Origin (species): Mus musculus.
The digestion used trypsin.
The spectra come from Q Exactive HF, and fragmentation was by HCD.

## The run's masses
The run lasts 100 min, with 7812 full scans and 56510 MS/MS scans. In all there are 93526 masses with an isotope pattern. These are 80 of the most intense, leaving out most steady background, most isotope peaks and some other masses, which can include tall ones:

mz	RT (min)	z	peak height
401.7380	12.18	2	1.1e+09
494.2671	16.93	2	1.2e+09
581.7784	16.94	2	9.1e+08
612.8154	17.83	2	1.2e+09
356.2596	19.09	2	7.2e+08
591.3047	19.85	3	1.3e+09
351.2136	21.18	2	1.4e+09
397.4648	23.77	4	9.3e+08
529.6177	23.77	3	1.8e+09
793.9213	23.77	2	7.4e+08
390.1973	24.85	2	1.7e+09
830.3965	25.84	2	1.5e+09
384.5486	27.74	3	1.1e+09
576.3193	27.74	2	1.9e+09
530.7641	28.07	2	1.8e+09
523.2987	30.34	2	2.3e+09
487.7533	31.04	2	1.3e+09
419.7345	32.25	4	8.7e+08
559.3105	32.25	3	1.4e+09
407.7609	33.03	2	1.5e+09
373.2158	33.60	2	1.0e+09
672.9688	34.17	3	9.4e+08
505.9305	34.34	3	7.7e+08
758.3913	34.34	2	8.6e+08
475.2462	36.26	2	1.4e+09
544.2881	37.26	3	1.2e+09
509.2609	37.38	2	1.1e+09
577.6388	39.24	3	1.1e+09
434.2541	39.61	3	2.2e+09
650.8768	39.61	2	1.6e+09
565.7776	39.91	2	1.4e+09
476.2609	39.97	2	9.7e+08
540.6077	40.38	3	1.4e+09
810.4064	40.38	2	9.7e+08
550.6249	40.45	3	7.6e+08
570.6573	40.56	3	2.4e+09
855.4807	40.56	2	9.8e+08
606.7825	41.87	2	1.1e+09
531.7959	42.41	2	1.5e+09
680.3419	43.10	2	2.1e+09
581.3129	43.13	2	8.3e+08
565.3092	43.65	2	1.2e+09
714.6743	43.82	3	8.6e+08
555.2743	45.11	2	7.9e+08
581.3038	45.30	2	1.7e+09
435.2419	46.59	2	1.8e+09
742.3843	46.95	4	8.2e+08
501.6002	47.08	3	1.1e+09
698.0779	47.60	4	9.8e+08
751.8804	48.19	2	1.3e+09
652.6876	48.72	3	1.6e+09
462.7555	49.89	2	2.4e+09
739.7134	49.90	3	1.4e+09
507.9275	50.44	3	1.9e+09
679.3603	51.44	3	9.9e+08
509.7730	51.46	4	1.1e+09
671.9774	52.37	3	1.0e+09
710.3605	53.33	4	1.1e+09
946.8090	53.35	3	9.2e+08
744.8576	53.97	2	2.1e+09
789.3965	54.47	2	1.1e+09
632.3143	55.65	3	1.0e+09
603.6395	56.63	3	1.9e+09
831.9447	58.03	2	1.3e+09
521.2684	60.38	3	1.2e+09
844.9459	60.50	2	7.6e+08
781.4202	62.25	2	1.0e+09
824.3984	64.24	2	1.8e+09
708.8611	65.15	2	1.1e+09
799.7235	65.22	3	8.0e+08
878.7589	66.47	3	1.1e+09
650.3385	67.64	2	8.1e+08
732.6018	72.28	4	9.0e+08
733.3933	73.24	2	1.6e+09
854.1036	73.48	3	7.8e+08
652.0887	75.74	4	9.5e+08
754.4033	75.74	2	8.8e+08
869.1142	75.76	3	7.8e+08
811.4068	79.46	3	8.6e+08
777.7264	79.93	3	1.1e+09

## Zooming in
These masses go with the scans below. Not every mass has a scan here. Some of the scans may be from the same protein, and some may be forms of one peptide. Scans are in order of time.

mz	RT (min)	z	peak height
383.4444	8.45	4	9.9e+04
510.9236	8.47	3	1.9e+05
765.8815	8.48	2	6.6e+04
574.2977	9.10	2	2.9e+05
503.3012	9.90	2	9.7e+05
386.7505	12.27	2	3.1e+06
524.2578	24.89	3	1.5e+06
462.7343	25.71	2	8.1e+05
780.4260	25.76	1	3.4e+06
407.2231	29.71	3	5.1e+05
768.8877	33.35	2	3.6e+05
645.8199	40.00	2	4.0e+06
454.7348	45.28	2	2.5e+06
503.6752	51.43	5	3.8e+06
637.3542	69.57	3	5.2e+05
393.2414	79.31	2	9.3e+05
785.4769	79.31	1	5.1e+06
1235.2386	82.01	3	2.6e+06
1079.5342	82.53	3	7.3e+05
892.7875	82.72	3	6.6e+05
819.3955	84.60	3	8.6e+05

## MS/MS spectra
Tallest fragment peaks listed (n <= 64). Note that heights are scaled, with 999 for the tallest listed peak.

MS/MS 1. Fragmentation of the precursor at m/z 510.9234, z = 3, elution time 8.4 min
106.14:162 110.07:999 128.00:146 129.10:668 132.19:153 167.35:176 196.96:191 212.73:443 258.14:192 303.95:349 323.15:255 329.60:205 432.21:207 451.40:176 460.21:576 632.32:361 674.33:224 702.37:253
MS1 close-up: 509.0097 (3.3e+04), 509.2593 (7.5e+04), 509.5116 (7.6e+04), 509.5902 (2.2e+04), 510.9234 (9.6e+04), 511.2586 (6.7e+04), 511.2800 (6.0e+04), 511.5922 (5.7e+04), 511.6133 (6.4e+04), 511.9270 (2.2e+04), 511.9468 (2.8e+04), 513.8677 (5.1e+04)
ID: HNAHPTQIYGHQK (90%)
Annotation:
106.14 162 ?
110.07 999 immonium H
128.00 146 ?
129.10 668 y1-18
132.19 153 ?
167.35 176 ?
196.96 191 ?
212.73 443 ?
258.14 192 y2-17
303.95 349 ?
323.15 255 b3
329.60 205 ?
432.21 207 ?
451.40 176 ?
460.21 576 b4
632.32 361 y5
674.33 224 ?
702.37 253 ?

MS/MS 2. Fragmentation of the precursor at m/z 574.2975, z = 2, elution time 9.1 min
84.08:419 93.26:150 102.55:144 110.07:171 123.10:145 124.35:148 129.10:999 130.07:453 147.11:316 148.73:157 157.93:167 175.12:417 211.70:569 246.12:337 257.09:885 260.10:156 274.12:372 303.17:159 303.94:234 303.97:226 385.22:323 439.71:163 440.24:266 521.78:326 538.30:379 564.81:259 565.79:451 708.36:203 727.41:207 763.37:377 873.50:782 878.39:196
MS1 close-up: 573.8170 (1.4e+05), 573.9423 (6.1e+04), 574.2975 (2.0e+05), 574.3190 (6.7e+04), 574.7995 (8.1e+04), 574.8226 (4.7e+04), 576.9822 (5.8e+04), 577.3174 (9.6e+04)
ID: LRDWHHQR (99%)
Annotation:
84.08 419 ?
93.26 150 ?
102.55 144 ?
110.07 171 immonium H
123.10 145 ?
124.35 148 ?
129.10 999 ?
130.07 453 ?
147.11 316 ?
148.73 157 ?
157.93 167 ?
175.12 417 y1
211.70 569 ?
246.12 337 ?
257.09 885 ?
260.10 156 ?
274.12 372 ?
303.17 159 y2
303.94 234 ?
303.97 226 ?
385.22 323 b3
439.71 163 y6^2
440.24 266 y3
521.78 326 ?
538.30 379 ?
564.81 259 ?
565.79 451 parent-17^2
708.36 203 b5
727.41 207 ?
763.37 377 y5
873.50 782 ?
878.39 196 y6

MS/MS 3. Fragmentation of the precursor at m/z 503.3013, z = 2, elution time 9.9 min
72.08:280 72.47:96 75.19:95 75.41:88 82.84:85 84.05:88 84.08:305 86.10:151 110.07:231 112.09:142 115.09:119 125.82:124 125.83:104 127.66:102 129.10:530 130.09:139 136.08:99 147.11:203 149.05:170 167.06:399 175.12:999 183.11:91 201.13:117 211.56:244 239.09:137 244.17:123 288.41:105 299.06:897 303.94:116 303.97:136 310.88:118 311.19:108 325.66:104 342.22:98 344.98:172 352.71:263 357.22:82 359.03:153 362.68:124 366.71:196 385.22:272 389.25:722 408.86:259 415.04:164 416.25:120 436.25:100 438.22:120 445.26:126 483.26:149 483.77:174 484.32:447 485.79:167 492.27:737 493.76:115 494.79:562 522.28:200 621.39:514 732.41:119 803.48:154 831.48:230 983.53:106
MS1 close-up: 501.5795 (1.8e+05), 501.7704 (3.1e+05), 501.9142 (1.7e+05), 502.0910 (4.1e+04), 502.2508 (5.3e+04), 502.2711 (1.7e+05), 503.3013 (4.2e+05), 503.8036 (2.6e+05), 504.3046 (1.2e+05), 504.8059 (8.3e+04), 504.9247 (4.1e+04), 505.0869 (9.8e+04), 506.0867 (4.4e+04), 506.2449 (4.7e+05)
ID: VERHPLVR (95%)
Annotation:
72.08 280 immonium V
72.47 96 ?
75.19 95 ?
75.41 88 ?
82.84 85 ?
84.05 88 immonium E-18
84.08 305 ?
86.10 151 immonium L/I
110.07 231 immonium H
112.09 142 immonium R-17
115.09 119 ?
125.82 124 ?
125.83 104 ?
127.66 102 ?
129.10 530 ?
130.09 139 ?
136.08 99 ?
147.11 203 ?
149.05 170 ?
167.06 399 ?
175.12 999 y1
183.11 91 ?
201.13 117 a2
211.56 244 ?
239.09 137 ?
244.17 123 ?
288.41 105 ?
299.06 897 ?
303.94 116 ?
303.97 136 ?
310.88 118 ?
311.19 108 y5^2
325.66 104 ?
342.22 98 ?
344.98 172 ?
352.71 263 ?
357.22 82 a3
359.03 153 ?
362.68 124 ?
366.71 196 b6^2
385.22 272 b3
389.25 722 y6^2
408.86 259 ?
415.04 164 ?
416.25 120 b7^2
436.25 100 ?
438.22 120 ?
445.26 126 y7-17^2
483.26 149 ?
483.77 174 ?
484.32 447 y4
485.79 167 ?
492.27 737 ?
493.76 115 ?
494.79 562 parent-17^2
522.28 200 b4
621.39 514 y5
732.41 119 b6
803.48 154 ?
831.48 230 b7
983.53 106 ?

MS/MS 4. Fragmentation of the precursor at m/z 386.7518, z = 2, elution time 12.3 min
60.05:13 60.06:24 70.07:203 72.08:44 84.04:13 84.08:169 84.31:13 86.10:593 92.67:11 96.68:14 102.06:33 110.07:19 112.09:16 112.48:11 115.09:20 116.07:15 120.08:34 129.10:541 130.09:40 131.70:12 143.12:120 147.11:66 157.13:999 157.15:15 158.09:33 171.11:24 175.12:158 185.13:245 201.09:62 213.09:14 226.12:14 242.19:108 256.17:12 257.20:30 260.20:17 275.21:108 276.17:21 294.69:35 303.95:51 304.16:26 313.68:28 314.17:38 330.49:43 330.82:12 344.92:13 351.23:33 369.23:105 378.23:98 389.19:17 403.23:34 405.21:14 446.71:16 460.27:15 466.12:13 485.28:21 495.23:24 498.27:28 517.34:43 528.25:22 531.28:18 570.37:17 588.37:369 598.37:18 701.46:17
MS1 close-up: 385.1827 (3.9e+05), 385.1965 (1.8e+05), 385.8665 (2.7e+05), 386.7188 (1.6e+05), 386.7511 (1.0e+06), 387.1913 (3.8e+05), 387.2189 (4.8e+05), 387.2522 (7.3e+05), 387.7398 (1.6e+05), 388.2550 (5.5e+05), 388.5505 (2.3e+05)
ID: AIAEIKK (95%)
Annotation:
60.05 13 ?
60.06 24 ?
70.07 203 ?
72.08 44 ?
84.04 13 immonium E-18
84.08 169 immonium K-17
84.31 13 ?
86.10 593 immonium L/I
92.67 11 ?
96.68 14 ?
102.06 33 immonium E
110.07 19 ?
112.09 16 ?
112.48 11 ?
115.09 20 ?
116.07 15 ?
120.08 34 ?
129.10 541 y1-18
130.09 40 y1-17
131.70 12 ?
143.12 120 ?
147.11 66 y1
157.13 999 a2
157.15 15 ?
158.09 33 ?
171.11 24 ?
175.12 158 ?
185.13 245 b2
201.09 62 internal AE
213.09 14 ?
226.12 14 ?
242.19 108 internal IK
256.17 12 b3
257.20 30 y2-18
260.20 17 ?
275.21 108 y2
276.17 21 ?
294.69 35 y5^2
303.95 51 ?
304.16 26 ?
313.68 28 ?
314.17 38 internal IAE
330.49 43 ?
330.82 12 ?
344.92 13 ?
351.23 33 y6^2
369.23 105 ?
378.23 98 ?
389.19 17 ?
403.23 34 ?
405.21 14 ?
446.71 16 ?
460.27 15 ?
466.12 13 ?
485.28 21 ?
495.23 24 ?
498.27 28 ?
517.34 43 y4
528.25 22 ?
531.28 18 ?
570.37 17 y5-18
588.37 369 y5
598.37 18 ?
701.46 17 y6

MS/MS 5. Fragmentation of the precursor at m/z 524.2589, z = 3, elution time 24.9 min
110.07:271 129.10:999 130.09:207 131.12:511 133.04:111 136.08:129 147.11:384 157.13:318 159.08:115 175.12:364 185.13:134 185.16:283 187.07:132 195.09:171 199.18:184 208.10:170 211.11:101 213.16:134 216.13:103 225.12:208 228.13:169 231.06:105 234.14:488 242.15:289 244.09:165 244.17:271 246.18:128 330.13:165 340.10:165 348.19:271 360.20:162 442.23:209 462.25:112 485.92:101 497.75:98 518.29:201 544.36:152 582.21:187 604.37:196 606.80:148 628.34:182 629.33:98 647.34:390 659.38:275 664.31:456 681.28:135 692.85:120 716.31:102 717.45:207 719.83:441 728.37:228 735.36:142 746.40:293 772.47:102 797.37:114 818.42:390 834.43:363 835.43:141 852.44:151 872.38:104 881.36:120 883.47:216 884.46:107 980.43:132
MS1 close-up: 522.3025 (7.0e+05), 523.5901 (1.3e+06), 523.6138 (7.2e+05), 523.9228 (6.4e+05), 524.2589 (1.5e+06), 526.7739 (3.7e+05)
ID: ADEKNPEDPLSEVK (90%)
Annotation:
110.07 271 ?
129.10 999 y1-18
130.09 207 y1-17
131.12 511 ?
133.04 111 ?
136.08 129 ?
147.11 384 y1
157.13 318 ?
159.08 115 a2
175.12 364 ?
185.13 134 ?
185.16 283 ?
187.07 132 b2
195.09 171 ?
199.18 184 ?
208.10 170 ?
211.11 101 ?
213.16 134 ?
216.13 103 ?
225.12 208 ?
228.13 169 ?
231.06 105 ?
234.14 488 ?
242.15 289 ?
244.09 165 ?
244.17 271 ?
246.18 128 y2
330.13 165 ?
340.10 165 ?
348.19 271 ?
360.20 162 ?
442.23 209 ?
462.25 112 y4
485.92 101 ?
497.75 98 ?
518.29 201 ?
544.36 152 ?
582.21 187 ?
604.37 196 ?
606.80 148 ?
628.34 182 y11^2
629.33 98 ?
647.34 390 ?
659.38 275 ?
664.31 456 ?
681.28 135 ?
692.85 120 y12^2
716.31 102 ?
717.45 207 ?
719.83 441 ?
728.37 228 ?
735.36 142 ?
746.40 293 ?
772.47 102 ?
797.37 114 ?
818.42 390 ?
834.43 363 ?
835.43 141 ?
852.44 151 ?
872.38 104 ?
881.36 120 b8-18
883.47 216 ?
884.46 107 ?
980.43 132 ?

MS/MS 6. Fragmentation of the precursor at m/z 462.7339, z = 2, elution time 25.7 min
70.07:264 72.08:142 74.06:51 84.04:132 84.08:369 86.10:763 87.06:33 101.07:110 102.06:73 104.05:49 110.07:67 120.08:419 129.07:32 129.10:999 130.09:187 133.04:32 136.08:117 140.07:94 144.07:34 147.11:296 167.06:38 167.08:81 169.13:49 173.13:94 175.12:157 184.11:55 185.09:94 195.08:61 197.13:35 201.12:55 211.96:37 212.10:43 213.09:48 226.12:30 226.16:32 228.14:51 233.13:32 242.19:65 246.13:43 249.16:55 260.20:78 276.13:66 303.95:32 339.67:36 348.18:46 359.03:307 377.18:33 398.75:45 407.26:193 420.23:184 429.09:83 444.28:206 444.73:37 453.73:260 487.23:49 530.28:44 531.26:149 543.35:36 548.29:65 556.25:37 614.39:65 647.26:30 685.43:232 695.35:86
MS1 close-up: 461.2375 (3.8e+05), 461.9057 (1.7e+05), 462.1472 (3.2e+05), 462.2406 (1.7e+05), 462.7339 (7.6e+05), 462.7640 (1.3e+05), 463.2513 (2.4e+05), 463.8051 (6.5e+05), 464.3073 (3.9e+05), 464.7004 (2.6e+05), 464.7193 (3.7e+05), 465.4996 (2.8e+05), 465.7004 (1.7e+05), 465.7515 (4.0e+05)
ID: QTFQC[Carbamidomethyl]LK (99%)
Annotation:
70.07 264 ?
72.08 142 ?
74.06 51 immonium T
84.04 132 immonium Q-17
84.08 369 immonium K-17
86.10 763 immonium L/I
87.06 33 ?
101.07 110 a1
102.06 73 ?
104.05 49 ?
110.07 67 ?
120.08 419 immonium F
129.07 32 ?
129.10 999 y1-18
130.09 187 y1-17
133.04 32 immonium C(cam)
136.08 117 ?
140.07 94 ?
144.07 34 ?
147.11 296 y1
167.06 38 ?
167.08 81 ?
169.13 49 ?
173.13 94 ?
175.12 157 ?
184.11 55 ?
185.09 94 ?
195.08 61 ?
197.13 35 ?
201.12 55 ?
211.96 37 ?
212.10 43 b2-18
213.09 48 b2-17
226.12 30 ?
226.16 32 ?
228.14 51 ?
233.13 32 ?
242.19 65 y2-18
246.13 43 ?
249.16 55 ?
260.20 78 y2
276.13 66 ?
303.95 32 ?
339.67 36 y5-17^2
348.18 46 y5^2
359.03 307 ?
377.18 33 b3
398.75 45 ?
407.26 193 ?
420.23 184 y3
429.09 83 ?
444.28 206 ?
444.73 37 ?
453.73 260 parent-18^2
487.23 49 b4-18
530.28 44 ?
531.26 149 y4-17
543.35 36 ?
548.29 65 y4
556.25 37 ?
614.39 65 ?
647.26 30 b5-18
685.43 232 ?
695.35 86 y5

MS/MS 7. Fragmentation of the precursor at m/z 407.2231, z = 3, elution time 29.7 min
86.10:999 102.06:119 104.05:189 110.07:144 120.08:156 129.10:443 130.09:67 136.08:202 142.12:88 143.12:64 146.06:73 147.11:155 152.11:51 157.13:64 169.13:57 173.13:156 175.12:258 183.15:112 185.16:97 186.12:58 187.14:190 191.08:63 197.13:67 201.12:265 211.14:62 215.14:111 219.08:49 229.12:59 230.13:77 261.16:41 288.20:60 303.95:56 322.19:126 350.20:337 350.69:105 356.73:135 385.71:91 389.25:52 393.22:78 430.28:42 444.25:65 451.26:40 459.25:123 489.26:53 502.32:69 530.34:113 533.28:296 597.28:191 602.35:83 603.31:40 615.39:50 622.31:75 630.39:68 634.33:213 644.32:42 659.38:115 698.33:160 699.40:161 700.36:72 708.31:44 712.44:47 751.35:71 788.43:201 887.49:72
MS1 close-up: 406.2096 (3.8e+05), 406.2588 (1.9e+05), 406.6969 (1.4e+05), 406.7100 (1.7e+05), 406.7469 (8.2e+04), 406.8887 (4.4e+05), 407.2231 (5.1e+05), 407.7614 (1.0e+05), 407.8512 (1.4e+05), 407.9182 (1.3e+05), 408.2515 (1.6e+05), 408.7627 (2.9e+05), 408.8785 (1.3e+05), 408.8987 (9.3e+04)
ID: not identified

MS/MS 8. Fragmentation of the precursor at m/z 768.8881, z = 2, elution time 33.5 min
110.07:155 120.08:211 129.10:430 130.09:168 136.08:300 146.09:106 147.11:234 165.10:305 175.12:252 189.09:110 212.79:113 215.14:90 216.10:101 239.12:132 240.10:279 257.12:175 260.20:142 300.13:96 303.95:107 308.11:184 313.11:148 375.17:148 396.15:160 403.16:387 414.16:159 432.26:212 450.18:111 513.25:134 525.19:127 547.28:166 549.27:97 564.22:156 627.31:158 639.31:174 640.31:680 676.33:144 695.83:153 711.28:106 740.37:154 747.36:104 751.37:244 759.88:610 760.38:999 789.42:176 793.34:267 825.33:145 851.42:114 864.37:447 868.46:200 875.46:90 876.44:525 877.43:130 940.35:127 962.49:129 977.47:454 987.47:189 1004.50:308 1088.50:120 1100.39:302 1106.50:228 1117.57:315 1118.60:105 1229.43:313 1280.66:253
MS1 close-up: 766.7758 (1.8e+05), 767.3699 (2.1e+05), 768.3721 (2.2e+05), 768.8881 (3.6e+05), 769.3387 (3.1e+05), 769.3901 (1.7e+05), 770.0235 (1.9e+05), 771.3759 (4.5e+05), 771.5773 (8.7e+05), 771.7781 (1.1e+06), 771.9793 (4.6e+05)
ID: QQYLQSIEDREK (99%)
Annotation:
110.07 155 ?
120.08 211 ?
129.10 430 y1-18
130.09 168 y1-17
136.08 300 immonium Y
146.09 106 ?
147.11 234 y1
165.10 305 ?
175.12 252 ?
189.09 110 ?
212.79 113 ?
215.14 90 ?
216.10 101 internal QS
239.12 132 b2-18
240.10 279 b2-17
257.12 175 b2
260.20 142 ?
300.13 96 ?
303.95 107 ?
308.11 184 ?
313.11 148 ?
375.17 148 ?
396.15 160 ?
403.16 387 b3-17
414.16 159 ?
432.26 212 y3
450.18 111 ?
513.25 134 ?
525.19 127 ?
547.28 166 y4
549.27 97 ?
564.22 156 ?
627.31 158 ?
639.31 174 ?
640.31 680 ?
676.33 144 y5
695.83 153 b11^2
711.28 106 ?
740.37 154 ?
747.36 104 ?
751.37 244 ?
759.88 610 parent-18^2
760.38 999 parent-17^2
789.42 176 y6
793.34 267 ?
825.33 145 ?
851.42 114 ?
864.37 447 ?
868.46 200 ?
875.46 90 ?
876.44 525 y7
877.43 130 ?
940.35 127 ?
962.49 129 ?
977.47 454 ?
987.47 189 y8-17
1004.50 308 y8
1088.50 120 ?
1100.39 302 ?
1106.50 228 ?
1117.57 315 y9
1118.60 105 ?
1229.43 313 ?
1280.66 253 y10
Apparently also in the isolation window: FC[Carbamidomethyl]EC[Carbamidomethyl]DNFNC[Carbamidomethyl]DR, charge 2, m/z 768.77; its peaks: 175.12 = y1; 308.11 = b2; 450.18 = y3; 564.22 = y4; 711.28 = y5; 825.33 = y6; 940.35 = y7; 1100.39 = y8; 1229.43 = y9

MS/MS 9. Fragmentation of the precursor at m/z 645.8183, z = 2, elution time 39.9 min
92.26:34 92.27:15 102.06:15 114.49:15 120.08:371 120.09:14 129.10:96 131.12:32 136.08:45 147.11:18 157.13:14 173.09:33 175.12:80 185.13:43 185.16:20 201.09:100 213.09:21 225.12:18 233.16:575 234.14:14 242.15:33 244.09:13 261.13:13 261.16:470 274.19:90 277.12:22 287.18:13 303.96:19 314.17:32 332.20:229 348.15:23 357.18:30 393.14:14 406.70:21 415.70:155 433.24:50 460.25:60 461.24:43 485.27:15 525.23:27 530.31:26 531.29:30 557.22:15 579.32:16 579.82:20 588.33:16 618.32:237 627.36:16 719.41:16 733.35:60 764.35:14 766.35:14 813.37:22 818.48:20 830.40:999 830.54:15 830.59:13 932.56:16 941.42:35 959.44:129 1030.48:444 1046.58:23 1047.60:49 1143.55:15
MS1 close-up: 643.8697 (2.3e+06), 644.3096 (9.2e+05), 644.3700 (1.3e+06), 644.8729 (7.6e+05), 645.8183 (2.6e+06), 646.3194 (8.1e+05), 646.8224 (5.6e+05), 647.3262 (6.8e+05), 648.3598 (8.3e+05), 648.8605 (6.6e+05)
ID: FLAEPDSAGEVR (99%)
Annotation:
92.26 34 ?
92.27 15 ?
102.06 15 immonium E
114.49 15 ?
120.08 371 immonium F
120.09 14 ?
129.10 96 ?
131.12 32 ?
136.08 45 ?
147.11 18 ?
157.13 14 internal LA-28
173.09 33 internal AE-28
175.12 80 y1
185.13 43 internal LA
185.16 20 ?
201.09 100 internal AE
213.09 21 internal PD
225.12 18 ?
233.16 575 a2
234.14 14 ?
242.15 33 ?
244.09 13 ?
261.13 13 ?
261.16 470 b2
274.19 90 y2
277.12 22 ?
287.18 13 ?
303.96 19 ?
314.17 32 internal LAE
332.20 229 b3
348.15 23 ?
357.18 30 internal AGEV
393.14 14 ?
406.70 21 y8-18^2
415.70 155 y8^2
433.24 50 a4
460.25 60 y4
461.24 43 b4
485.27 15 ?
525.23 27 ?
530.31 26 ?
531.29 30 y5
557.22 15 internal PDSAGE
579.32 16 ?
579.82 20 ?
588.33 16 ?
618.32 237 y6
627.36 16 ?
719.41 16 ?
733.35 60 y7
764.35 14 ?
766.35 14 ?
813.37 22 b8-18
818.48 20 ?
830.40 999 y8
830.54 15 ?
830.59 13 ?
932.56 16 ?
941.42 35 y9-18
959.44 129 y9
1030.48 444 y10
1046.58 23 ?
1047.60 49 ?
1143.55 15 ?

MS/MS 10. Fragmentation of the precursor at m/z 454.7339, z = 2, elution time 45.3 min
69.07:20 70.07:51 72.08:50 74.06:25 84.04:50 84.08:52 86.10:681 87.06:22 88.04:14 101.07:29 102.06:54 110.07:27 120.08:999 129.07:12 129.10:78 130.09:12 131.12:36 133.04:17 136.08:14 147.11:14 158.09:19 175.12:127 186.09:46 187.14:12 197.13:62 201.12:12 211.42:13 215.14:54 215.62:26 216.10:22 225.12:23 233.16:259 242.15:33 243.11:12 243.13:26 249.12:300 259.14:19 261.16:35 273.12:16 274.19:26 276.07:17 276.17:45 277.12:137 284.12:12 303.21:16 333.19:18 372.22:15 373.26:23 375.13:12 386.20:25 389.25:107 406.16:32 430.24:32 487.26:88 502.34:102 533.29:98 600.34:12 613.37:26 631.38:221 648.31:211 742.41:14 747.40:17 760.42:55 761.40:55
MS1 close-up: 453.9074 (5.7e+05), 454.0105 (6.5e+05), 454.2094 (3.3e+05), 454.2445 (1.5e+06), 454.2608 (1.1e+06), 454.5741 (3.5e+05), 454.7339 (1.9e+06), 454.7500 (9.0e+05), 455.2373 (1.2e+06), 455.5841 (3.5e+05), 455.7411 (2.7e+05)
ID: FLDC[Carbamidomethyl]VVR (90%)
Annotation:
69.07 20 ?
70.07 51 ?
72.08 50 immonium V
74.06 25 ?
84.04 50 ?
84.08 52 ?
86.10 681 immonium L/I
87.06 22 ?
88.04 14 immonium D
101.07 29 ?
102.06 54 ?
110.07 27 ?
120.08 999 immonium F
129.07 12 ?
129.10 78 ?
130.09 12 ?
131.12 36 ?
133.04 17 immonium C(cam)
136.08 14 ?
147.11 14 ?
158.09 19 y1-17
175.12 127 y1
186.09 46 ?
187.14 12 ?
197.13 62 ?
201.12 12 ?
211.42 13 ?
215.14 54 ?
215.62 26 ?
216.10 22 ?
225.12 23 ?
233.16 259 a2
242.15 33 ?
243.11 12 ?
243.13 26 ?
249.12 300 ?
259.14 19 ?
261.16 35 b2
273.12 16 ?
274.19 26 y2
276.07 17 internal DC[Carbamidomethyl]
276.17 45 ?
277.12 137 ?
284.12 12 ?
303.21 16 ?
333.19 18 ?
372.22 15 ?
373.26 23 y3
375.13 12 internal DC[Carbamidomethyl]V
386.20 25 ?
389.25 107 ?
406.16 32 ?
430.24 32 ?
487.26 88 ?
502.34 102 ?
533.29 98 y4
600.34 12 ?
613.37 26 ?
631.38 221 ?
648.31 211 y5
742.41 14 ?
747.40 17 ?
760.42 55 ?
761.40 55 y6
Apparently also in the isolation window: FEEILTR, charge 2, m/z 454.25; its peaks: 276.17 = y2; 277.12 = b2; 389.25 = y3; 406.16 = b3; 502.34 = y4; 631.38 = y5; 760.42 = y6

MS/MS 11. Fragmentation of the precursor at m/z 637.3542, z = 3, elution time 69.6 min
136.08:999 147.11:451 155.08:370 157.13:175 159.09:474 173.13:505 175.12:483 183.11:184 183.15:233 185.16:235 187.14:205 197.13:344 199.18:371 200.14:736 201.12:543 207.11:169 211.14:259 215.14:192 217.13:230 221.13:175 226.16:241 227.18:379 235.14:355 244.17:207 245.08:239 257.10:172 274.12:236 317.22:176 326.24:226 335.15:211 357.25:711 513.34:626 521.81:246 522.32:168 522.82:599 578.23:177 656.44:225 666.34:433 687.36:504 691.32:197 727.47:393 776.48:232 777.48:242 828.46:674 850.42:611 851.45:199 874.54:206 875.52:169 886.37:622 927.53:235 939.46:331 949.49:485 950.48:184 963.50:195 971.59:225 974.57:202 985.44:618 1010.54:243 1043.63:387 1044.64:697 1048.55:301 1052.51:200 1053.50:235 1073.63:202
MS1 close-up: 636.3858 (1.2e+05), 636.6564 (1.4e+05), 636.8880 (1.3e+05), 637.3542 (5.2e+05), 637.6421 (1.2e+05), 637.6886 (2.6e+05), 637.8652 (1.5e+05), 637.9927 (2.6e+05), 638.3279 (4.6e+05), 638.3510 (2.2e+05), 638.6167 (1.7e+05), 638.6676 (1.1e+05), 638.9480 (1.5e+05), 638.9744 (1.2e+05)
ID: IC[Carbamidomethyl]PKPDDLPFATVVPLK (90%)
Annotation:
136.08 999 ?
147.11 451 y1
155.08 370 ?
157.13 175 ?
159.09 474 ?
173.13 505 ?
175.12 483 ?
183.11 184 ?
183.15 233 ?
185.16 235 ?
187.14 205 ?
197.13 344 ?
199.18 371 ?
200.14 736 ?
201.12 543 ?
207.11 169 ?
211.14 259 ?
215.14 192 ?
217.13 230 ?
221.13 175 ?
226.16 241 ?
227.18 379 ?
235.14 355 ?
244.17 207 ?
245.08 239 ?
257.10 172 ?
274.12 236 b2
317.22 176 ?
326.24 226 ?
335.15 211 ?
357.25 711 y3
513.34 626 ?
521.81 246 ?
522.32 168 ?
522.82 599 ?
578.23 177 ?
656.44 225 y6
666.34 433 ?
687.36 504 ?
691.32 197 ?
727.47 393 y7
776.48 232 ?
777.48 242 ?
828.46 674 ?
850.42 611 ?
851.45 199 ?
874.54 206 y8
875.52 169 ?
886.37 622 ?
927.53 235 ?
939.46 331 b8
949.49 485 ?
950.48 184 ?
963.50 195 ?
971.59 225 y9
974.57 202 ?
985.44 618 ?
1010.54 243 ?
1043.63 387 ?
1044.64 697 ?
1048.55 301 ?
1052.51 200 ?
1053.50 235 ?
1073.63 202 ?

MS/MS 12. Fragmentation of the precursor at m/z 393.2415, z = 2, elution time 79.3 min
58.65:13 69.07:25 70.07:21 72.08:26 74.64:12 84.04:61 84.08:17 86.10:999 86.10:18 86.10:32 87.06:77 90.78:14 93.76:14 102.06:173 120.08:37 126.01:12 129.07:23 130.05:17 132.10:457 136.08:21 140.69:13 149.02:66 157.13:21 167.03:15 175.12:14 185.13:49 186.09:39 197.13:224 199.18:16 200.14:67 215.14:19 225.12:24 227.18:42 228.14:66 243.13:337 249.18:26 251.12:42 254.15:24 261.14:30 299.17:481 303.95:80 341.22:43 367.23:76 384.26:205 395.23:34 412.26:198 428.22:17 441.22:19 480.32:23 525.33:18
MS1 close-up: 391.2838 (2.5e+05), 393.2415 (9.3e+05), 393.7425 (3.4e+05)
ID: LANLIEI (95%)
Annotation:
58.65 13 ?
69.07 25 ?
70.07 21 ?
72.08 26 ?
74.64 12 ?
84.04 61 immonium E-18
84.08 17 ?
86.10 999 immonium L/I
86.10 18 ?
86.10 32 ?
87.06 77 immonium N
90.78 14 ?
93.76 14 ?
102.06 173 immonium E
120.08 37 ?
126.01 12 ?
129.07 23 ?
130.05 17 ?
132.10 457 y1
136.08 21 ?
140.69 13 ?
149.02 66 ?
157.13 21 a2
167.03 15 ?
175.12 14 ?
185.13 49 b2
186.09 39 internal AN
197.13 224 ?
199.18 16 internal LI-28
200.14 67 internal NL-28
215.14 19 ?
225.12 24 ?
227.18 42 internal LI
228.14 66 internal NL
243.13 337 y2-18
249.18 26 ?
251.12 42 ?
254.15 24 ?
261.14 30 y2
299.17 481 b3
303.95 80 ?
341.22 43 internal NLI
367.23 76 ?
384.26 205 a4
395.23 34 b4-17
412.26 198 b4
428.22 17 ?
441.22 19 ?
480.32 23 ?
525.33 18 b5

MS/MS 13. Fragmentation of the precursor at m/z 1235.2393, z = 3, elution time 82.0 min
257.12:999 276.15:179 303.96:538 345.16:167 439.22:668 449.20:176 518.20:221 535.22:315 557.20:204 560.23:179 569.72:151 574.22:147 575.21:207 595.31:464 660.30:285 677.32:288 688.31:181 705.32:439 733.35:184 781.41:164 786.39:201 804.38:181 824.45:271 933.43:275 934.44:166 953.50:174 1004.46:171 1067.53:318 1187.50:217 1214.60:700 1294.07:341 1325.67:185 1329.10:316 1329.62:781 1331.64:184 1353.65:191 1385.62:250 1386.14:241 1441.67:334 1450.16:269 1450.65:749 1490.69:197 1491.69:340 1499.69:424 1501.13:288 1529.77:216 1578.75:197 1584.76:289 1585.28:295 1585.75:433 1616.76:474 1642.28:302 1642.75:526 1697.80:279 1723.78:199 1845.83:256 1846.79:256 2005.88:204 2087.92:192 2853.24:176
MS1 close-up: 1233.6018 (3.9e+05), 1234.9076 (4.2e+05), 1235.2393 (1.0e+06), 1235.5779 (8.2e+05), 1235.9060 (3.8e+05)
ID: not identified

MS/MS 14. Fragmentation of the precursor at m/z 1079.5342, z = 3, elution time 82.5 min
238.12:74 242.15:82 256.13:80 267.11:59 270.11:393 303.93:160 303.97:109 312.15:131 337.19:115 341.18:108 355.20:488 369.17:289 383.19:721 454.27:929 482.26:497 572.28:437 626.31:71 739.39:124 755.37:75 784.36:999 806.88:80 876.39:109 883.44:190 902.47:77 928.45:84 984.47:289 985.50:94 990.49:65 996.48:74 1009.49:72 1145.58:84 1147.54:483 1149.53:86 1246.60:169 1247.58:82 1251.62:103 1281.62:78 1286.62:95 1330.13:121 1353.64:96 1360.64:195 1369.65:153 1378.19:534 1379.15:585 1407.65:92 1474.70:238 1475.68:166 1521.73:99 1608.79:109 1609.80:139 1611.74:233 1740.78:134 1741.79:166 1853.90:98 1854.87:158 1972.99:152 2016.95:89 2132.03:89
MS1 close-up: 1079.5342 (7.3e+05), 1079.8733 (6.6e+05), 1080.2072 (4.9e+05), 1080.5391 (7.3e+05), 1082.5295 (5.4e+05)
ID: VPDGLPSALEQLYLEHNNVYTVPDSYFR (99%)
Annotation:
238.12 74 internal PSA-18
242.15 82 internal QL
256.13 80 internal PSA
267.11 59 internal EH
270.11 393 internal PDG
303.93 160 ?
303.97 109 ?
312.15 131 b3
337.19 115 ?
341.18 108 a4
355.20 488 internal GLPS
369.17 289 b4
383.19 721 internal PDGL
454.27 929 a5
482.26 497 b5
572.28 437 y4
626.31 71 internal PSALEQ
739.39 124 ?
755.37 75 ?
784.36 999 y6
806.88 80 ?
876.39 109 ?
883.44 190 y7
902.47 77 ?
928.45 84 ?
984.47 289 y8
985.50 94 ?
990.49 65 ?
996.48 74 ?
1009.49 72 ?
1145.58 84 ?
1147.54 483 y9
1149.53 86 ?
1246.60 169 y10
1247.58 82 ?
1251.62 103 ?
1281.62 78 ?
1286.62 95 ?
1330.13 121 ?
1353.64 96 ?
1360.64 195 y11
1369.65 153 y23-17^2
1378.19 534 y23^2
1379.15 585 ?
1407.65 92 ?
1474.70 238 y12
1475.68 166 ?
1521.73 99 ?
1608.79 109 b15-17
1609.80 139 b15-17 13C
1611.74 233 y13
1740.78 134 y14
1741.79 166 y14 13C
1853.90 98 y15
1854.87 158 ?
1972.99 152 b18-18
2016.95 89 y16
2132.03 89 ?

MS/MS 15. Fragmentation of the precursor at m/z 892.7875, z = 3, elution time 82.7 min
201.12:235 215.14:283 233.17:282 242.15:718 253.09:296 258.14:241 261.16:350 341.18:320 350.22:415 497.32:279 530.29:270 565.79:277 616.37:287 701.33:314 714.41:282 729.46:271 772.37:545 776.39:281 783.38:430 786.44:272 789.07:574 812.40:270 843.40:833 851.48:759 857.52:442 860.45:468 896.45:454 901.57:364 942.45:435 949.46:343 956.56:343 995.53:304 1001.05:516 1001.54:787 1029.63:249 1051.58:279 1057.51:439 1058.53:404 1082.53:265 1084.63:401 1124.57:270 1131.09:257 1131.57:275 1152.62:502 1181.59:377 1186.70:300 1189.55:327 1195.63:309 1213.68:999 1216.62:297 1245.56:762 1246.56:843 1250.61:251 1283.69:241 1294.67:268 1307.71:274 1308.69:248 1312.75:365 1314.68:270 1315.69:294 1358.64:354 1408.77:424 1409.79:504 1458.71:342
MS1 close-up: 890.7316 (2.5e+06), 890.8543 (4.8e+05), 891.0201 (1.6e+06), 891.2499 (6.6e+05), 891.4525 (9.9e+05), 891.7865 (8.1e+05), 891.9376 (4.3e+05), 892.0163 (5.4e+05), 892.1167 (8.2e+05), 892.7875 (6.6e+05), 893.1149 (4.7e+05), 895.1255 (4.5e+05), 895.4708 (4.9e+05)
ID: TAIAKAGYTDQVVIGMDVAASEFYR (90%)
Annotation:
201.12 235 ?
215.14 283 ?
233.17 282 ?
242.15 718 ?
253.09 296 ?
258.14 241 ?
261.16 350 ?
341.18 320 ?
350.22 415 ?
497.32 279 ?
530.29 270 ?
565.79 277 ?
616.37 287 ?
701.33 314 y5
714.41 282 ?
729.46 271 ?
772.37 545 y6
776.39 281 ?
783.38 430 ?
786.44 272 ?
789.07 574 ?
812.40 270 ?
843.40 833 y7
851.48 759 ?
857.52 442 ?
860.45 468 b9-17
896.45 454 ?
901.57 364 ?
942.45 435 ?
949.46 343 ?
956.56 343 ?
995.53 304 ?
1001.05 516 ?
1001.54 787 ?
1029.63 249 ?
1051.58 279 ?
1057.51 439 y9
1058.53 404 ?
1082.53 265 ?
1084.63 401 ?
1124.57 270 ?
1131.09 257 ?
1131.57 275 ?
1152.62 502 ?
1181.59 377 ?
1186.70 300 ?
1189.55 327 ?
1195.63 309 ?
1213.68 999 ?
1216.62 297 ?
1245.56 762 y11
1246.56 843 y11 13C
1250.61 251 ?
1283.69 241 ?
1294.67 268 ?
1307.71 274 ?
1308.69 248 ?
1312.75 365 ?
1314.68 270 ?
1315.69 294 ?
1358.64 354 y12
1408.77 424 ?
1409.79 504 ?
1458.71 342 ?

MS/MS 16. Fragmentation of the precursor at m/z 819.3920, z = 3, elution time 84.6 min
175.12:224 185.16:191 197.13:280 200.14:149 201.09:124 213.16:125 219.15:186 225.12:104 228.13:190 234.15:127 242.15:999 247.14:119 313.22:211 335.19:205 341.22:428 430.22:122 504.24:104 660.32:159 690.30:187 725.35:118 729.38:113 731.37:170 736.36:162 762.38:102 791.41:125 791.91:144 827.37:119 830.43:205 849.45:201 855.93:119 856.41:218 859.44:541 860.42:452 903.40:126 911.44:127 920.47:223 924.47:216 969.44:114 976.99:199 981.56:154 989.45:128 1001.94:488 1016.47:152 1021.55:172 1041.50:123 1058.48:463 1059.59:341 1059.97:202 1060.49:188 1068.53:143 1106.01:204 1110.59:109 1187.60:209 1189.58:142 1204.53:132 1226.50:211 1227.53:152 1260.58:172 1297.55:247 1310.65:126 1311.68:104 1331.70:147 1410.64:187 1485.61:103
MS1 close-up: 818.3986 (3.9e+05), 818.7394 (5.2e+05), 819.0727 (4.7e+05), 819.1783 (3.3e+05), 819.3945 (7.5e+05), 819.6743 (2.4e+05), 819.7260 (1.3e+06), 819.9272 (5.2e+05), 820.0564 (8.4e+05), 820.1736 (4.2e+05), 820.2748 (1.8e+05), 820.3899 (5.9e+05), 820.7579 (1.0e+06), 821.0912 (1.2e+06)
ID: unassigned

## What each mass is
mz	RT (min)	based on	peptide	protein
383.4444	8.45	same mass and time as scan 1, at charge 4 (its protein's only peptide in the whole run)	HNAHPTQIYGHQK	Clcn1 (rests on one peptide)
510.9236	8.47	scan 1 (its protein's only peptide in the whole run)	HNAHPTQIYGHQK	Clcn1 (rests on one peptide)
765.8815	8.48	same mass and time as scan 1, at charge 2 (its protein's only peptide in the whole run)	HNAHPTQIYGHQK	Clcn1 (rests on one peptide)
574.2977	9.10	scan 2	LRDWHHQR	Pdlim7
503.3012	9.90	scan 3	VERHPLVR	Klhl40
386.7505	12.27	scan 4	AIAEIKK	Sdhb (or a close relative)
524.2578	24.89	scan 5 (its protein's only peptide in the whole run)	ADEKNPEDPLSEVK	Pcnx1 (rests on one peptide)
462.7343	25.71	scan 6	QTFQC[Carbamidomethyl]LK	Lars1
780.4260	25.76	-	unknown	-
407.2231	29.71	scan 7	unknown	-
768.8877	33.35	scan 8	QQYLQSIEDREK	Sdhb
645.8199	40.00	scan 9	FLAEPDSAGEVR	Klhl40
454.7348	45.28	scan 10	FLDC[Carbamidomethyl]VVR	Klhl40
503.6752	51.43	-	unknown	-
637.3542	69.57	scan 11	IC[Carbamidomethyl]PKPDDLPFATVVPLK	Apoh
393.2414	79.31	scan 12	LANLIEI	Fmod (or a close relative)
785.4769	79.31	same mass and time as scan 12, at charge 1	LANLIEI	Fmod (or a close relative)
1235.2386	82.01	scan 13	unknown	-
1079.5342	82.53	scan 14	VPDGLPSALEQLYLEHNNVYTVPDSYFR	Fmod
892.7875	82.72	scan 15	TAIAKAGYTDQVVIGMDVAASEFYR	Eno1
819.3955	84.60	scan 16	unknown	-

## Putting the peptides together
- Scans 3, 9 and 10: 3 peptides of Kelch-like protein 40 (Klhl40, Q9D783). These scans cover residues 32-38, 62-73 and 238-245 of its 621 residues.
- Scans 4 and 8: 2 peptides of Succinate dehydrogenase [ubiquinone] iron-sulfur subunit, mitochondrial (Sdhb, Q9CQA3). These scans cover residues 170-181 and 264-270 of its 282 residues. 1 of the peptides could also come from a close relative.
- Scans 12 and 14: 2 peptides of Fibromodulin (Fmod, P50608). These scans cover residues 238-265 and 370-376 of its 376 residues. 1 of the peptides could also come from a close relative.